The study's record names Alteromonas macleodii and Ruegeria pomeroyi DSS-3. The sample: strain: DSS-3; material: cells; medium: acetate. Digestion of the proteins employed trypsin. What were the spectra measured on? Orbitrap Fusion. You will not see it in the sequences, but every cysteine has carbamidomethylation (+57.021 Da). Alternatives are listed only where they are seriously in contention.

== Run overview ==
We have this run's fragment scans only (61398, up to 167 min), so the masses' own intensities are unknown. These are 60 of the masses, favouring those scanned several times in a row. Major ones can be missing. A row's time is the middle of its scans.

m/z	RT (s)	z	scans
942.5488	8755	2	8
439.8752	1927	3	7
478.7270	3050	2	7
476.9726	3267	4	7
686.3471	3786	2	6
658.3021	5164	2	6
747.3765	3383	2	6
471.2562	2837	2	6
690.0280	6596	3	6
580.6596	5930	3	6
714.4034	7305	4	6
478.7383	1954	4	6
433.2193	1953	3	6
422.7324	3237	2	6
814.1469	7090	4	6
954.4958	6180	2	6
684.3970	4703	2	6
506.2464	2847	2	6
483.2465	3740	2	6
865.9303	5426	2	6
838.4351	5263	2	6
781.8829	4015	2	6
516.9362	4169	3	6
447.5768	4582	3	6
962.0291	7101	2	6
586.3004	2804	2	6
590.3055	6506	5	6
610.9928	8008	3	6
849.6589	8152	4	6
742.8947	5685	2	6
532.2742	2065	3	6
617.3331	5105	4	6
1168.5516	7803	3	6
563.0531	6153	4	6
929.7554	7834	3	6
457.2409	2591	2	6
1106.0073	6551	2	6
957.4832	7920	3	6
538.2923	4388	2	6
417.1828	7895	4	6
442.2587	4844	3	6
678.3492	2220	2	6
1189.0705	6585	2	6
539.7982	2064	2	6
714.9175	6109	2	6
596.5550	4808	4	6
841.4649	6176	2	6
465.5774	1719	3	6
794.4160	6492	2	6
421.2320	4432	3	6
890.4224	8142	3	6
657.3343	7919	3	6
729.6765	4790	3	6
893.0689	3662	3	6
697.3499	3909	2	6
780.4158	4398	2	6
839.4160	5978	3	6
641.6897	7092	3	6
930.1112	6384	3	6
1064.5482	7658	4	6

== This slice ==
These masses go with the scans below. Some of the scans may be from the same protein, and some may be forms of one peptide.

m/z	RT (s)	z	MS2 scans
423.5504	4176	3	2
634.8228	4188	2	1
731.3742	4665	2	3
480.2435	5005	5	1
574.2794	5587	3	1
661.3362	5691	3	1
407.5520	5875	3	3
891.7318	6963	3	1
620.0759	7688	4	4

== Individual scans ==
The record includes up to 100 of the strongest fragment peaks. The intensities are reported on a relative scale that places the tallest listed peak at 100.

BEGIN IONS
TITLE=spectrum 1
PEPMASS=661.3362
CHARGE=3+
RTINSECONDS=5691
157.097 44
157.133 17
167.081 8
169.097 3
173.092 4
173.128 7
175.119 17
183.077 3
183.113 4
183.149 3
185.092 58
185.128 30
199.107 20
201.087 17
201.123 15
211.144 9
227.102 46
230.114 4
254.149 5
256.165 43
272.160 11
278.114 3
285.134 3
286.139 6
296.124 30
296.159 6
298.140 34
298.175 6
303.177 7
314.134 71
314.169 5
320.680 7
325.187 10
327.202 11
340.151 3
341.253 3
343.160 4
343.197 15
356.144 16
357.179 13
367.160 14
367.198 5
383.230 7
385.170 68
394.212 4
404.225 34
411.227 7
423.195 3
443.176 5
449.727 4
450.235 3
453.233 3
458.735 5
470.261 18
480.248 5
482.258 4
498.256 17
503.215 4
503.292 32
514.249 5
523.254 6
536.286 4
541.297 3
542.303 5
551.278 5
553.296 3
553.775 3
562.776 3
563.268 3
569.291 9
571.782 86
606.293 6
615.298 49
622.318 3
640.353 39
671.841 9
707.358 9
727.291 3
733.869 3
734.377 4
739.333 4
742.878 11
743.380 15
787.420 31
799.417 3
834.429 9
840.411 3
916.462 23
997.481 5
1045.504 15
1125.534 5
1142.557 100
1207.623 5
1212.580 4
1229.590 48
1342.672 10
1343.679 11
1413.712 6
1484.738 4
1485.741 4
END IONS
Fragment annotation: 175.119 -> y1 +R, 303.177 -> y2 +Q, 404.225 -> y3 +T, 503.292 -> y4 +V, 640.353 -> y5 +H, 320.680 -> y5++, 787.420 -> y6 +F, 394.212 -> y6++, 916.462 -> y7 +E, 458.735 -> y7++, 1045.504 -> y8 +E, 523.254 -> y8++, 1142.557 -> y9 +P, 571.782 -> y9++, 1229.590 -> y10 +S, 615.298 -> y10++, 671.841 -> y11++ +L, 1413.712 -> y12 +A, 707.358 -> y12++, 1484.738 -> y13 +A, 742.878 -> y13++, 799.417 -> y14++ +I, 185.092 -> b2 +SP, 314.134 -> b3 +E, 385.170 -> b4 +A, 498.256 -> b5 +I, 569.291 -> b6 +A, 840.411 -> b16++, 449.727 -> y7-H2O++, 514.249 -> y8-H2O++, 1125.534 -> y9-NH3, 562.776 -> y9-H2O++, 563.268 -> y9-NH3++, 606.293 -> y10-H2O++, 733.869 -> y13-H2O++, 167.081 -> b2-H2O, 296.124 -> b3-H2O, 367.160 -> b4-H2O, 480.248 -> b5-H2O, 551.278 -> b6-H2O, 622.318 -> b7-H2O, 157.097 -> a2, 286.139 -> a3, 357.179 -> a4, 470.261 -> a5, 541.297 -> a6, 157.133 -> internal AI-CO, 173.092 -> internal EA-CO, 173.128 -> internal LS-CO, 183.077 -> internal EA-H2O, 183.113 -> internal LS-H2O, 185.128 -> internal AI, 199.107 -> internal PE-CO, 201.087 -> internal EA, 201.123 -> internal LS, 227.102 -> internal PE, 230.114 -> internal TQ, 254.149 -> internal ALS-H2O, 256.165 -> internal AIA, 272.160 -> internal ALS, 285.134 -> internal FH, 296.159 -> internal EAI-H2O, 298.140 -> internal PEA, 298.175 -> internal LSP, 314.169 -> internal EAI, 327.202 -> internal AIAA, 343.197 -> internal AALS, 356.144 -> internal PEE, 411.227 -> internal PEAI, 443.176 -> internal SPEE, 482.258 -> internal PEAIA, 503.215 -> internal PEEF, 553.296 -> internal PEAIAA, 743.380 -> y13++ iso1, 1485.741 -> y13 iso1
Plausible peptides: {"SPEAIAALSPEEFHVTQR": 0.99}
Protein: Peptide methionine sulfoxide reductase MsrB (msrB, Q5LM23)
Apparently also in the isolation window: HGDIILKPLYGNGGAGVFR, charge 3, m/z 662.03; its peaks: 423.195 -> b4, 536.286 -> b5, 997.481 -> y10, 1207.623 -> y12

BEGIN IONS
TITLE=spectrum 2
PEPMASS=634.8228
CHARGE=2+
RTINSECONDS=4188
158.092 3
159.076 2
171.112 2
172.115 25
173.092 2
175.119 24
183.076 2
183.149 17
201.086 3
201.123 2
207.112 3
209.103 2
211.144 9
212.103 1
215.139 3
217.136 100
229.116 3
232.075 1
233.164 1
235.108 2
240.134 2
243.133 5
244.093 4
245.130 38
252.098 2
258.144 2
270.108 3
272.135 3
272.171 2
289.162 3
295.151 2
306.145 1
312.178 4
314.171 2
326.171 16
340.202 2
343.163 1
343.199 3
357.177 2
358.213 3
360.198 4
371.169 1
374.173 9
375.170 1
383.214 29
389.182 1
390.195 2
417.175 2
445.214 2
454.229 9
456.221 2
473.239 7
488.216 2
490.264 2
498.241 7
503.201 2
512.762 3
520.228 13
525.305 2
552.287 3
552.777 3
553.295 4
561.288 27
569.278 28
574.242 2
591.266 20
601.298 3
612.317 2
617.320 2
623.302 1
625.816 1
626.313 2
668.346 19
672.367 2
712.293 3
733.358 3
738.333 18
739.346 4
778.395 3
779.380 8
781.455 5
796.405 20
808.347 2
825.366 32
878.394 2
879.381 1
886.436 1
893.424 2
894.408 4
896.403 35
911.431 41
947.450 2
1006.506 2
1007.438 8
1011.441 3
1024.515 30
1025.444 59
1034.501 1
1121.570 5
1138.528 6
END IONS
Fragment annotation: 175.119 -> y1 +R, 312.178 -> y2 +H, 383.214 -> y3 +A, 498.241 -> y4 +D, 569.278 -> y5 +A, 668.346 -> y6 +V, 796.405 -> y7 +Q, 911.431 -> y8 +D, 456.221 -> y8++, 1024.515 -> y9 +L, 512.762 -> y9++, 1121.570 -> y10 +P, 561.288 -> y10++, 245.130 -> b2 +FP, 358.213 -> b3 +L, 473.239 -> b4 +D, 601.298 -> b5 +Q, 886.436 -> b8 +VAD, 158.092 -> y1-NH3, 295.151 -> y2-NH3, 778.395 -> y7-H2O, 779.380 -> y7-NH3, 390.195 -> y7-NH3++, 893.424 -> y8-H2O, 894.408 -> y8-NH3, 1006.506 -> y9-H2O, 552.287 -> y10-H2O++, 552.777 -> y10-NH3++, 340.202 -> b3-H2O, 217.136 -> a2, 625.816 -> precursor-H2O++, 626.313 -> precursor-NH3++, 171.112 -> internal VA, 183.149 -> internal PL-CO, 201.123 -> internal LD-CO, 209.103 -> internal AH, 211.144 -> internal PL, 229.116 -> internal LD, 244.093 -> internal DQ, 326.171 -> internal PLD, 343.163 -> internal DQV, 357.177 -> internal LDQ, 454.229 -> internal PLDQ, 553.295 -> internal PLDQV
Plausible peptides: {"FPLDQVADAHR": 0.99}
Protein: Quinone oxidoreductase, putative (SPO0232, Q5LX26)
Apparently also in the isolation window: MIEASFACANR, charge 2, m/z 635.29; its peaks: 289.162 -> y2, 360.198 -> y3, 374.173 -> b3, 445.214 -> b4, 520.228 -> y4, 591.266 -> y5, 738.333 -> y6, 825.366 -> y7, 896.403 -> y8, 1025.444 -> y9, 1138.528 -> y10

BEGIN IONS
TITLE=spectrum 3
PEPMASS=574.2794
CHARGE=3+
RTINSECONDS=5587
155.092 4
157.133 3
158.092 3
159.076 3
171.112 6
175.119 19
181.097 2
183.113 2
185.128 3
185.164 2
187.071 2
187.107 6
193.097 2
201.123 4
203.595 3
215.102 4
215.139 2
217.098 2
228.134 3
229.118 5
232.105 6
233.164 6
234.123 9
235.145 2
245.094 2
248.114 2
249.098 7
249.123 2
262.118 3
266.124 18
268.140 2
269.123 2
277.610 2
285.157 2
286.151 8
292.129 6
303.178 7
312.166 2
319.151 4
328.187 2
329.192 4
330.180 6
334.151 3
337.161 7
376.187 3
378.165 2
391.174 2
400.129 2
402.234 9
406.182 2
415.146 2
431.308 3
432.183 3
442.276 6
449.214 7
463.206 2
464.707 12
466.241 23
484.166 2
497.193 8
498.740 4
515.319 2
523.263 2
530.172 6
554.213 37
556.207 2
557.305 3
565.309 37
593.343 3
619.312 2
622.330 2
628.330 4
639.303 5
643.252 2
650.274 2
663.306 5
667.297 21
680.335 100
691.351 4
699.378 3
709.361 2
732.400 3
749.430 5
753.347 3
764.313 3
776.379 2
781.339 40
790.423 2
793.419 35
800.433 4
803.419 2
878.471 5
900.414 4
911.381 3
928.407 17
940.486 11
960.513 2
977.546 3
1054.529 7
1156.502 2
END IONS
Fragment annotation: 175.119 -> y1 +R, 303.178 -> y2 +Q, 466.241 -> y3 +Y, 565.309 -> y4 +V, 680.335 -> y5 +D, 793.419 -> y6 +I, 940.486 -> y7 +F, 1054.529 -> y8 +N, 266.124 -> b2 +HQ, 337.161 -> b3 +A, 497.193 -> b4 +C, 249.098 -> b4++, 554.213 -> b5 +G, 277.610 -> b5++, 667.297 -> b6 +L, 334.151 -> b6++, 781.339 -> b7 +N, 391.174 -> b7++, 928.407 -> b8 +F, 464.707 -> b8++, 158.092 -> y1-NH3, 286.151 -> y2-NH3, 449.214 -> y3-NH3, 663.306 -> y5-NH3, 248.114 -> b2-H2O, 319.151 -> b3-H2O, 650.274 -> b6-NH3, 764.313 -> b7-NH3, 911.381 -> b8-NH3, 639.303 -> a6, 753.347 -> a7, 900.414 -> a8, 171.112 -> internal GL, 187.107 -> internal DV-CO, 201.123 -> internal ID-CO, 215.102 -> internal DV, 228.134 -> internal LN, 229.118 -> internal ID, 234.123 -> internal NF-CO, 262.118 -> internal NF, 285.157 -> internal GLN, 292.129 -> internal YQ, 328.187 -> internal IDV, 376.187 -> internal FID, 378.165 -> internal DVY
Plausible peptides: {"HQACGLNFIDVYQR": 0.99}
Protein: Quinone oxidoreductase, putative (SPO0232, Q5LX26)

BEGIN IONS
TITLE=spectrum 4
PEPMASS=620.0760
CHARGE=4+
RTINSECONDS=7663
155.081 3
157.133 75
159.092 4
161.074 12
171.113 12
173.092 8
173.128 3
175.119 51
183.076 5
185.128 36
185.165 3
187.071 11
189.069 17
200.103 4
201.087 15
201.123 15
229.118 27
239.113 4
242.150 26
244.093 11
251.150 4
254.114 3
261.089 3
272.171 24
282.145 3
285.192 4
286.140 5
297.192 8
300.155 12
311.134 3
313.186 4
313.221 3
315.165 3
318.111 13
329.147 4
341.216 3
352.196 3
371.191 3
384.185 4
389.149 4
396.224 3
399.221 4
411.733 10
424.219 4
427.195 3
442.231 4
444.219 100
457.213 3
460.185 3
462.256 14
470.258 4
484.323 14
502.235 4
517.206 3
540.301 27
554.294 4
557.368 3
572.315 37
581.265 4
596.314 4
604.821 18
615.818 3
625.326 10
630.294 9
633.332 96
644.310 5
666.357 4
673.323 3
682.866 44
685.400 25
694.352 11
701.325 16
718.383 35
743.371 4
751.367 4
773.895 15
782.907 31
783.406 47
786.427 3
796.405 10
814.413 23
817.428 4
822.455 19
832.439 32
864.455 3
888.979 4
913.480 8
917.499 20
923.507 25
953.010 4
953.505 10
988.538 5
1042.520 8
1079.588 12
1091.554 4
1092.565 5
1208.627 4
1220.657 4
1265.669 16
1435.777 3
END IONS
Fragment annotation: 175.119 -> y1 +R, 444.219 -> y4 +PGD, 572.315 -> y5 +K, 685.400 -> y6 +L, 822.455 -> y7 +H, 411.733 -> y7++, 923.507 -> y8 +T, 462.256 -> y8++, 1079.588 -> y10 +GV, 540.301 -> y10++, 1208.627 -> y11 +E, 604.821 -> y11++, 1265.669 -> y12 +G, 633.332 -> y12++, 682.866 -> y13++ +V, 1435.777 -> y14 +A, 718.383 -> y14++, 782.907 -> y15++ +E, 832.439 -> y16++ +V, 888.979 -> y17++ +I, 917.499 -> y18++ +G, 953.010 -> y19++ +A, 988.538 -> y20++ +A, 185.128 -> b2 +AL, 242.150 -> b3 +G, 502.235 -> b5 +ME, 644.310 -> b7 +AA, 701.325 -> b8 +G, 814.413 -> b9 +I, 913.480 -> b10 +V, 1042.520 -> b11 +E, 427.195 -> y4-NH3, 596.314 -> y11-NH3++, 773.895 -> y15-H2O++, 796.405 -> b9-H2O, 157.133 -> a2, 615.818 -> precursor-NH3++++, 155.081 -> internal PG, 161.074 -> internal GM-CO, 171.113 -> internal LG, 173.092 -> internal EA-CO, 173.128 -> internal VT-CO, 183.076 -> internal EA-H2O, 187.071 -> internal GE, 189.069 -> internal GM, 200.103 -> internal AAG, 201.087 -> internal EA, 201.123 -> internal VT, 229.118 -> internal VE, 239.113 -> internal TH, 244.093 -> internal GEG, 251.150 -> internal HL, 261.089 -> internal ME, 282.145 -> internal VEA-H2O, 286.140 -> internal VGE, 300.155 -> internal VEA, 313.186 -> internal AAGI, 318.111 -> internal GME, 329.147 -> internal EAAG, 341.216 -> internal AGIV, 352.196 -> internal THL, 389.149 -> internal GMEA, 399.221 -> internal GIVE, 783.406 -> y15++ iso1
Plausible peptides: {"ALGMEAAGIVEAVGEGVTHLKPGDR": 0.99}
Protein: Quinone oxidoreductase, putative (SPO0232, Q5LX26)

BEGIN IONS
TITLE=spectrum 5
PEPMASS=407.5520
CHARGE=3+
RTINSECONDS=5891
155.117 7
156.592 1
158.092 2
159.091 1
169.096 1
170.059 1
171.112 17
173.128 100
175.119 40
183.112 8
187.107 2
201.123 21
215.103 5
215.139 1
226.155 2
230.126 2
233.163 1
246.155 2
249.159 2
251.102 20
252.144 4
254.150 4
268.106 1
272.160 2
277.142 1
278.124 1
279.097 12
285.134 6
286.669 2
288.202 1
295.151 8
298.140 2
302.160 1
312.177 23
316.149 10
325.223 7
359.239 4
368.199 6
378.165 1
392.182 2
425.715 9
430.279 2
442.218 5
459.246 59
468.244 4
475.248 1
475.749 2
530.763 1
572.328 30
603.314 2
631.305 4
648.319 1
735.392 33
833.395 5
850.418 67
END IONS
Fragment annotation: 175.119 -> y1 +R, 312.177 -> y2 +H, 156.592 -> y2++, 459.246 -> y3 +F, 230.126 -> y3++, 572.328 -> y4 +L, 286.669 -> y4++, 735.392 -> y5 +Y, 368.199 -> y5++, 850.418 -> y6 +D, 425.715 -> y6++, 475.248 -> y7++ +V, 171.112 -> b2 +GL, 272.160 -> b3 +T, 158.092 -> y1-NH3, 295.151 -> y2-NH3, 442.218 -> y3-NH3, 833.395 -> y6-NH3, 254.150 -> b3-H2O, 468.244 -> b5-H2O, 631.305 -> b6-H2O, 173.128 -> internal TV-CO, 183.112 -> internal TV-H2O, 187.107 -> internal VD-CO, 201.123 -> internal TV, 215.103 -> internal VD, 215.139 -> internal LT, 251.102 -> internal DY-CO, 279.097 -> internal DY, 285.134 -> internal FH, 298.140 -> internal TVD-H2O, 316.149 -> internal TVD, 378.165 -> internal VDY, 392.182 -> internal DYL
Plausible peptides: {"GLTVDYLFHR": 0.99}
Protein: Quinone oxidoreductase, putative (SPO0232, Q5LX26)

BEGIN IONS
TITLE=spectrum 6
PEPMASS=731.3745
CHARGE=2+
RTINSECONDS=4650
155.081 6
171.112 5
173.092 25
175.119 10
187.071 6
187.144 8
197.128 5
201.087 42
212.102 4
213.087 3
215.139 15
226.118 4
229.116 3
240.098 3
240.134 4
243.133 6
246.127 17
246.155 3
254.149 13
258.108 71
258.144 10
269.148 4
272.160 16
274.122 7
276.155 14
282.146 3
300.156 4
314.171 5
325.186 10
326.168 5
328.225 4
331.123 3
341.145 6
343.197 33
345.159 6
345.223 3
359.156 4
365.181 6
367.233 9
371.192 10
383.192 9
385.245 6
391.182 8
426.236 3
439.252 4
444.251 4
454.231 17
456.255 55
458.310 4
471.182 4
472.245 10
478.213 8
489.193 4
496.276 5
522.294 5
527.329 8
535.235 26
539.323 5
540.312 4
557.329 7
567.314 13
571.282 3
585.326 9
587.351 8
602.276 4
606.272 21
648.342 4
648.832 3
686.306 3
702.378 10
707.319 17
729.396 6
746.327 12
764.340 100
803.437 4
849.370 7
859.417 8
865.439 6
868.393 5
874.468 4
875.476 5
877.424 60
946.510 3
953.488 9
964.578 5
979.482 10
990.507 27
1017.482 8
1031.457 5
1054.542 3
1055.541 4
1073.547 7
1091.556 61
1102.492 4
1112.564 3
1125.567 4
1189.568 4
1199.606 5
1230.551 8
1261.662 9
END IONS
Fragment annotation: 276.155 -> y2 +EK, 391.182 -> y3 +D, 478.213 -> y4 +S, 535.235 -> y5 +G, 606.272 -> y6 +A, 707.319 -> y7 +T, 764.340 -> y8 +G, 877.424 -> y9 +I, 990.507 -> y10 +L, 1091.556 -> y11 +T, 1261.662 -> y13 +GI, 201.087 -> b2 +AE, 258.108 -> b3 +G, 371.192 -> b4 +I, 472.245 -> b5 +T, 585.326 -> b6 +L, 258.144 -> y2-H2O, 345.159 -> y7-H2O++, 746.327 -> y8-H2O, 859.417 -> y9-H2O, 1073.547 -> y11-H2O, 240.098 -> b3-H2O, 454.231 -> b5-H2O, 567.314 -> b6-H2O, 173.092 -> a2, 343.197 -> a4, 557.329 -> a6, 171.112 -> internal GI, 187.071 -> internal EG, 187.144 -> internal IT-CO, 197.128 -> internal IT-H2O, 215.139 -> internal IT, 254.149 -> internal GIT-H2O, 272.160 -> internal GIT, 282.146 -> internal EGI-H2O, 300.156 -> internal EGI, 328.225 -> internal ITL, 331.123 -> internal AGSD, 385.245 -> internal GITL
Plausible peptides: {"AEGITLIGTAGSDEK": 0.99}
Protein: Quinone oxidoreductase, putative (SPO0232, Q5LX26)

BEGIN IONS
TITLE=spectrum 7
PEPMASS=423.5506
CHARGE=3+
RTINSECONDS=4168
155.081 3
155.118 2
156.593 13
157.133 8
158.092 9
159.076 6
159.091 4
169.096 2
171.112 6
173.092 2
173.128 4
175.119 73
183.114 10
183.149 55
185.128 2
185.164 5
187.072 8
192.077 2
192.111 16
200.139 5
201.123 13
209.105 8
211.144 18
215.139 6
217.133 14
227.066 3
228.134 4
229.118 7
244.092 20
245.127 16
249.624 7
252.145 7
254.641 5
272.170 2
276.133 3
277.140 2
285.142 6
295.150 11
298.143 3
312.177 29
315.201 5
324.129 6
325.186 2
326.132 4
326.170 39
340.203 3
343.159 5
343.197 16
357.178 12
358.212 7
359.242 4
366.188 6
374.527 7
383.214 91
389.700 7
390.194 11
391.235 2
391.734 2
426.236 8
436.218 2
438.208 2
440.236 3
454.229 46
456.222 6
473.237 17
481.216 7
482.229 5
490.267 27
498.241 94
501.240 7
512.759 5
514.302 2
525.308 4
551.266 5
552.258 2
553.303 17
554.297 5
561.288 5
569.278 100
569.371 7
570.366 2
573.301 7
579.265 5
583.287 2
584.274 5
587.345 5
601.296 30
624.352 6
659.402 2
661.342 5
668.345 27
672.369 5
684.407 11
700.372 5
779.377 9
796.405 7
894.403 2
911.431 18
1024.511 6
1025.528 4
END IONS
The same neutral mass as scan 2, at another charge and at about the same time. Recurring here: that scan's y5, y6, y7, y8, y8++, y9, y9++ and y10++.
Fragment annotation: 175.119 -> y1 +R, 312.177 -> y2 +H, 156.593 -> y2++, 383.214 -> y3 +A, 192.111 -> y3++, 498.241 -> y4 +D, 249.624 -> y4++, 569.278 -> y5 +A, 285.142 -> y5++, 668.345 -> y6 +V, 796.405 -> y7 +Q, 911.431 -> y8 +D, 456.222 -> y8++, 1024.511 -> y9 +L, 512.759 -> y9++, 561.288 -> y10++ +P, 374.527 -> y10+++, 245.127 -> b2 +FP, 358.212 -> b3 +L, 473.237 -> b4 +D, 601.296 -> b5 +Q, 700.372 -> b6 +V, 158.092 -> y1-NH3, 295.150 -> y2-NH3, 366.188 -> y3-NH3, 481.216 -> y4-NH3, 551.266 -> y5-H2O, 779.377 -> y7-NH3, 389.700 -> y7-H2O++, 390.194 -> y7-NH3++, 894.403 -> y8-NH3, 340.203 -> b3-H2O, 583.287 -> b5-H2O, 584.274 -> b5-NH3, 217.133 -> a2, 573.301 -> a5, 672.369 -> a6, 159.076 -> internal AD-CO, 171.112 -> internal VA, 183.149 -> internal PL-CO, 187.072 -> internal AD, 200.139 -> internal QV-CO, 201.123 -> internal LD-CO, 209.105 -> internal AH, 211.144 -> internal PL, 228.134 -> internal QV, 229.118 -> internal LD, 244.092 -> internal DQ, 324.129 -> internal DAH, 326.170 -> internal PLD, 343.159 -> internal DQV, 357.178 -> internal LDQ, 454.229 -> internal PLDQ
Plausible peptides: {"FPLDQVADAHR": 0.99}
Protein: Quinone oxidoreductase, putative (SPO0232, Q5LX26)

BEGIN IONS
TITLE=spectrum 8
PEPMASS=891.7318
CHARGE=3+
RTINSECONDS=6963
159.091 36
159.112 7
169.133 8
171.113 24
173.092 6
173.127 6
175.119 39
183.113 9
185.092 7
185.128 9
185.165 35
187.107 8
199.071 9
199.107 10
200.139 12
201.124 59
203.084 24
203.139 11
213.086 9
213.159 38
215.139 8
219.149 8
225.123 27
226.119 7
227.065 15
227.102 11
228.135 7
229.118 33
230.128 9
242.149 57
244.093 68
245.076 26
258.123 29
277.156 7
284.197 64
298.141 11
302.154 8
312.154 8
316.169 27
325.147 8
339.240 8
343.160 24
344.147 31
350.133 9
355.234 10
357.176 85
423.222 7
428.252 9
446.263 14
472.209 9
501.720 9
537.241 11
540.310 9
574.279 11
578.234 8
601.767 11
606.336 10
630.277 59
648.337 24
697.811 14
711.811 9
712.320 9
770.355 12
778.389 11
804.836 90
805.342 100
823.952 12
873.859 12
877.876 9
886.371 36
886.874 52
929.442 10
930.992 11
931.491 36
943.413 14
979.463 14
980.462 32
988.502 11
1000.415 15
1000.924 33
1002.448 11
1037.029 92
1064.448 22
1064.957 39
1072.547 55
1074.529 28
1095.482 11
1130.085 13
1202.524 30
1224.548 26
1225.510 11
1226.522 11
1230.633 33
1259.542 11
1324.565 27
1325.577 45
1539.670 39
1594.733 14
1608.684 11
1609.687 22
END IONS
Fragment annotation: 203.139 -> y2 +IA, 540.310 -> b4, 770.355 -> b6 +DD, 1002.448 -> b8 +MT, 501.720 -> b8++, 537.241 -> b9++ +A, 1202.524 -> b10 +E, 601.767 -> b10++, 1259.542 -> b11 +G, 630.277 -> b11++, 711.811 -> b12++ +Y, 1608.684 -> b14 +AD, 804.836 -> b14++, 886.371 -> b15++ +Y, 1000.415 -> b17++ +LD, 1064.448 -> b18++ +Q, 185.128 -> y2-H2O, 877.876 -> b15-NH3++, 219.149 -> a2, 712.320 -> b12++ iso1, 805.342 -> b14++ iso1, 886.874 -> b15++ iso1, 1000.924 -> b17++ iso1, 1064.957 -> b18++ iso1
Plausible peptides: {"FVHRDDMTAEGYADYLDQVEDIA": 0.99}
Protein: Peptide methionine sulfoxide reductase MsrB (msrB, Q5LM23)
Apparently also in the isolation window: IQDVTEDMAEAMGLEK, charge 2, m/z 890.41; its peaks: 242.149 -> b2, 357.176 -> b3, 446.263 -> y4, 648.337 -> y6, 979.463 -> y9, 1324.565 -> y12

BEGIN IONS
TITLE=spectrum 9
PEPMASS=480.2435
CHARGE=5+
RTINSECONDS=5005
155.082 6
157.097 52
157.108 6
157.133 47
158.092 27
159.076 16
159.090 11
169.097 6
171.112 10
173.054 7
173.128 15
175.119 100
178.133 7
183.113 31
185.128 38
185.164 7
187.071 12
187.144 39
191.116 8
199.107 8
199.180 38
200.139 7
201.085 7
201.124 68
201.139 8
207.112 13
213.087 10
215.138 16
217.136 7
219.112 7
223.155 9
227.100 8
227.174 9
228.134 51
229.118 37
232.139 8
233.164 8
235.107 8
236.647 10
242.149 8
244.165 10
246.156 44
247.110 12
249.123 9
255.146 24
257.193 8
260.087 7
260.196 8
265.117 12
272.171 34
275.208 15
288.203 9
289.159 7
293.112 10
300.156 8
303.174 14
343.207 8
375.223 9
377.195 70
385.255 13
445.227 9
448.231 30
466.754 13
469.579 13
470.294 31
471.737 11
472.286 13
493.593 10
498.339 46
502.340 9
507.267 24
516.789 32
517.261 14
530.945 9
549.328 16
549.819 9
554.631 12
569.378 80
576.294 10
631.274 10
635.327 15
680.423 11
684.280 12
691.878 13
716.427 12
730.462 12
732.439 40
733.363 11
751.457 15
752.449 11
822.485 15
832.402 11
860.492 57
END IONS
Fragment annotation: 175.119 -> y1 +R, 246.156 -> y2 +A, 377.195 -> y3 +M, 448.231 -> y4 +A, 576.294 -> y5 +Q, 215.138 -> b2 +LT, 691.878 -> b12++, 507.267 -> b13+++ +H, 530.945 -> b14+++ +A, 554.631 -> b15+++ +A, 157.108 -> y1-H2O, 158.092 -> y1-NH3, 187.144 -> a2
Plausible peptides: {"LTRPTLFTHISDHAACQAMAR": 0.80}
Protein: Quinone oxidoreductase, putative (SPO0232, Q5LX26), if the peptide is right

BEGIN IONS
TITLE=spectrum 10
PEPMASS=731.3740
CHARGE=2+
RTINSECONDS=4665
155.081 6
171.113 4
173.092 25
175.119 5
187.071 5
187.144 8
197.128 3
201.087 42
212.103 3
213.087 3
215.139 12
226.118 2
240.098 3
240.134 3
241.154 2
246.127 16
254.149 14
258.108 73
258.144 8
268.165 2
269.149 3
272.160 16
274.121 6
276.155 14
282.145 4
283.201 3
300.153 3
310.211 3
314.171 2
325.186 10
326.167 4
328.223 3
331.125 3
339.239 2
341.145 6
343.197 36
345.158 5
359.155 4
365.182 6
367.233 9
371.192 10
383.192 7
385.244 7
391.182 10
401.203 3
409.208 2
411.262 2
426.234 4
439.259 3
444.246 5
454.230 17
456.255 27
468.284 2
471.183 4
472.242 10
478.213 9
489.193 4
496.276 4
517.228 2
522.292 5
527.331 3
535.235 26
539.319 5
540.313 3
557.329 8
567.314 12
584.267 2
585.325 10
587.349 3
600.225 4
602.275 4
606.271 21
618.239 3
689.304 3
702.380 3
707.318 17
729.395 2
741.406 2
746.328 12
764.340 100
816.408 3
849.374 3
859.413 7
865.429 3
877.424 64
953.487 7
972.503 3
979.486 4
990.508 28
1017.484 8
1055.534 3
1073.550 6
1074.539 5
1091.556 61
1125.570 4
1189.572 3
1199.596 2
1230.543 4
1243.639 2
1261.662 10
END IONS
Same precursor as scan 6 and at about the same time. Recurring here: scan 6's y5, y6, y7, y8, y9, y10, y11 and y13.
Fragment annotation: 276.155 -> y2 +EK, 391.182 -> y3 +D, 478.213 -> y4 +S, 535.235 -> y5 +G, 606.271 -> y6 +A, 707.318 -> y7 +T, 764.340 -> y8 +G, 877.424 -> y9 +I, 990.508 -> y10 +L, 1091.556 -> y11 +T, 1261.662 -> y13 +GI, 201.087 -> b2 +AE, 258.108 -> b3 +G, 371.192 -> b4 +I, 472.242 -> b5 +T, 585.325 -> b6 +L, 258.144 -> y2-H2O, 517.228 -> y5-H2O, 689.304 -> y7-H2O, 345.158 -> y7-H2O++, 746.328 -> y8-H2O, 859.413 -> y9-H2O, 972.503 -> y10-H2O, 1073.550 -> y11-H2O, 1074.539 -> y11-NH3, 240.098 -> b3-H2O, 454.230 -> b5-H2O, 567.314 -> b6-H2O, 173.092 -> a2, 343.197 -> a4, 444.246 -> a5, 557.329 -> a6, 171.113 -> internal GI, 187.071 -> internal EG, 187.144 -> internal IT-CO, 197.128 -> internal IT-H2O, 215.139 -> internal IT, 254.149 -> internal GIT-H2O, 272.160 -> internal GIT, 282.145 -> internal EGI-H2O, 300.153 -> internal EGI, 310.211 -> internal ITL-H2O, 328.223 -> internal ITL, 331.125 -> internal AGSD, 385.244 -> internal GITL, 401.203 -> internal EGIT
Plausible peptides: {"AEGITLIGTAGSDEK": 0.99}
Protein: Quinone oxidoreductase, putative (SPO0232, Q5LX26)

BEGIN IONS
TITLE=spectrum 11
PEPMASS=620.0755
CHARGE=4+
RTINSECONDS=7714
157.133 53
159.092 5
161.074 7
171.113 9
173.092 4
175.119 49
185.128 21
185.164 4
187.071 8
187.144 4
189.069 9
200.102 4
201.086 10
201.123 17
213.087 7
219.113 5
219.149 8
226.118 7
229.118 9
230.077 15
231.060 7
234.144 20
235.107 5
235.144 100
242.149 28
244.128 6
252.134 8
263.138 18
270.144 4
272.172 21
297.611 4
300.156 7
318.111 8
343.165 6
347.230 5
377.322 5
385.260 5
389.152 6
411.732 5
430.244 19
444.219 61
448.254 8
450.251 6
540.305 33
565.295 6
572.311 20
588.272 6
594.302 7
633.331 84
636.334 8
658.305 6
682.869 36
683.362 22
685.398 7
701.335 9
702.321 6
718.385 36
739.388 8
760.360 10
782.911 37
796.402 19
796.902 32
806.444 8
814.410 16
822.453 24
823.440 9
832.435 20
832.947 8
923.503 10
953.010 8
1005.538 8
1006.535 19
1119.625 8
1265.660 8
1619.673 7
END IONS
The same precursor as scan 4. The peaks in common include that scan's y10++, y12, y12++, y13++, y14++, y15++, y16++ and y19++.
Fragment annotation: 175.119 -> y1 +R, 444.219 -> y4 +PGD, 572.311 -> y5 +K, 685.398 -> y6 +L, 822.453 -> y7 +H, 411.732 -> y7++, 923.503 -> y8 +T, 540.305 -> y10++ +GV, 1265.660 -> y12 +GE, 633.331 -> y12++, 682.869 -> y13++ +V, 718.385 -> y14++ +A, 782.911 -> y15++ +E, 832.435 -> y16++ +V, 953.010 -> y19++ +AGI, 185.128 -> b2 +AL, 242.149 -> b3 +G, 814.410 -> b9, 1005.538 -> y9-NH3, 823.440 -> y16-H2O++, 796.402 -> b9-H2O, 157.133 -> a2, 161.074 -> internal GM-CO, 171.113 -> internal LG, 173.092 -> internal EA-CO, 187.071 -> internal GE, 189.069 -> internal GM, 200.102 -> internal AAG, 201.086 -> internal EA, 201.123 -> internal VT, 229.118 -> internal VE, 300.156 -> internal VEA, 318.111 -> internal GME
Plausible peptides: {"ALGMEAAGIVEAVGEGVTHLKPGDR": 0.99}
Protein: Quinone oxidoreductase, putative (SPO0232, Q5LX26)

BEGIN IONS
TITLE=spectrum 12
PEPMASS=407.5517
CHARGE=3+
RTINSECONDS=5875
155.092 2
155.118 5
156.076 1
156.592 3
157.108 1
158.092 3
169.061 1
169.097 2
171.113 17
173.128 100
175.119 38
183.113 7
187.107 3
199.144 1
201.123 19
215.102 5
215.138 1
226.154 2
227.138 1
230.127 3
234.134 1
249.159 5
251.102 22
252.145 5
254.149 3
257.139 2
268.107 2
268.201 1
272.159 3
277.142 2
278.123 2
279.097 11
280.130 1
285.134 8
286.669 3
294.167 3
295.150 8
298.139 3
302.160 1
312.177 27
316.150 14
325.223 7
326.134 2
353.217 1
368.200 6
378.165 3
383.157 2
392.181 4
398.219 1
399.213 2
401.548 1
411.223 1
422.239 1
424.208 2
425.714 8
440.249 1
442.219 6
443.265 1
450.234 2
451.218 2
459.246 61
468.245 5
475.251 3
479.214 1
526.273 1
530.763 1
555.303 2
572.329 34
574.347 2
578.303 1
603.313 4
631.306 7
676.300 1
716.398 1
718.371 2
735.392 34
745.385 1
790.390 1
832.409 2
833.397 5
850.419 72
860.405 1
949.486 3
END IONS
Same precursor as scan 5 and at about the same time. Shared peaks include that scan's y3++, y4, y4++, y5, y5++, y6, y6++ and y7++.
Fragment annotation: 175.119 -> y1 +R, 312.177 -> y2 +H, 156.592 -> y2++, 459.246 -> y3 +F, 230.127 -> y3++, 572.329 -> y4 +L, 286.669 -> y4++, 735.392 -> y5 +Y, 368.200 -> y5++, 850.419 -> y6 +D, 425.714 -> y6++, 949.486 -> y7 +V, 475.251 -> y7++, 171.113 -> b2 +GL, 272.159 -> b3 +T, 157.108 -> y1-H2O, 158.092 -> y1-NH3, 294.167 -> y2-H2O, 295.150 -> y2-NH3, 442.219 -> y3-NH3, 555.303 -> y4-NH3, 718.371 -> y5-NH3, 832.409 -> y6-H2O, 833.397 -> y6-NH3, 254.149 -> b3-H2O, 353.217 -> b4-H2O, 468.245 -> b5-H2O, 631.306 -> b6-H2O, 401.548 -> precursor-H2O+++, 173.128 -> internal TV-CO, 183.113 -> internal TV-H2O, 187.107 -> internal VD-CO, 201.123 -> internal TV, 215.102 -> internal VD, 215.138 -> internal LT, 251.102 -> internal DY-CO, 257.139 -> internal FH-CO, 279.097 -> internal DY, 285.134 -> internal FH, 298.139 -> internal TVD-H2O, 316.150 -> internal TVD, 378.165 -> internal VDY, 392.181 -> internal DYL, 398.219 -> internal LFH, 479.214 -> internal TVDY
Plausible peptides: {"GLTVDYLFHR": 0.99}
Protein: Quinone oxidoreductase, putative (SPO0232, Q5LX26)

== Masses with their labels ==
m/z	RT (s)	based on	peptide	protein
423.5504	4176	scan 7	FPLDQVADAHR	Quinone oxidoreductase, putative (Q5LX26)
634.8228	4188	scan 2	FPLDQVADAHR	Quinone oxidoreductase, putative (Q5LX26)
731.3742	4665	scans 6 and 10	AEGITLIGTAGSDEK	Quinone oxidoreductase, putative (Q5LX26)
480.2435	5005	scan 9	LTRPTLFTHISDHAACQAMAR (uncertain)	Quinone oxidoreductase, putative (Q5LX26), if the peptide is right
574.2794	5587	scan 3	HQACGLNFIDVYQR	Quinone oxidoreductase, putative (Q5LX26)
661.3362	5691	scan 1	SPEAIAALSPEEFHVTQR	msrB
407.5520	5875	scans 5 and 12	GLTVDYLFHR	Quinone oxidoreductase, putative (Q5LX26)
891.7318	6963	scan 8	FVHRDDMTAEGYADYLDQVEDIA	msrB
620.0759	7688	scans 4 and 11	ALGMEAAGIVEAVGEGVTHLKPGDR	Quinone oxidoreductase, putative (Q5LX26)

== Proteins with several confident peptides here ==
- Scans 1 and 8: 2 peptides of Peptide methionine sulfoxide reductase MsrB (msrB, Q5LM23). These scans cover residues 7-24 and 127-149 of its 149 residues.
- Scans 2, 3, 4, 5, 6, 7, 10, 11 and 12: 5 peptides of Quinone oxidoreductase, putative (SPO0232, Q5LX26). These scans cover residues 38-51, 62-86, 127-136, 165-179 and 302-312 of its 327 residues. Scan 9 may belong here too.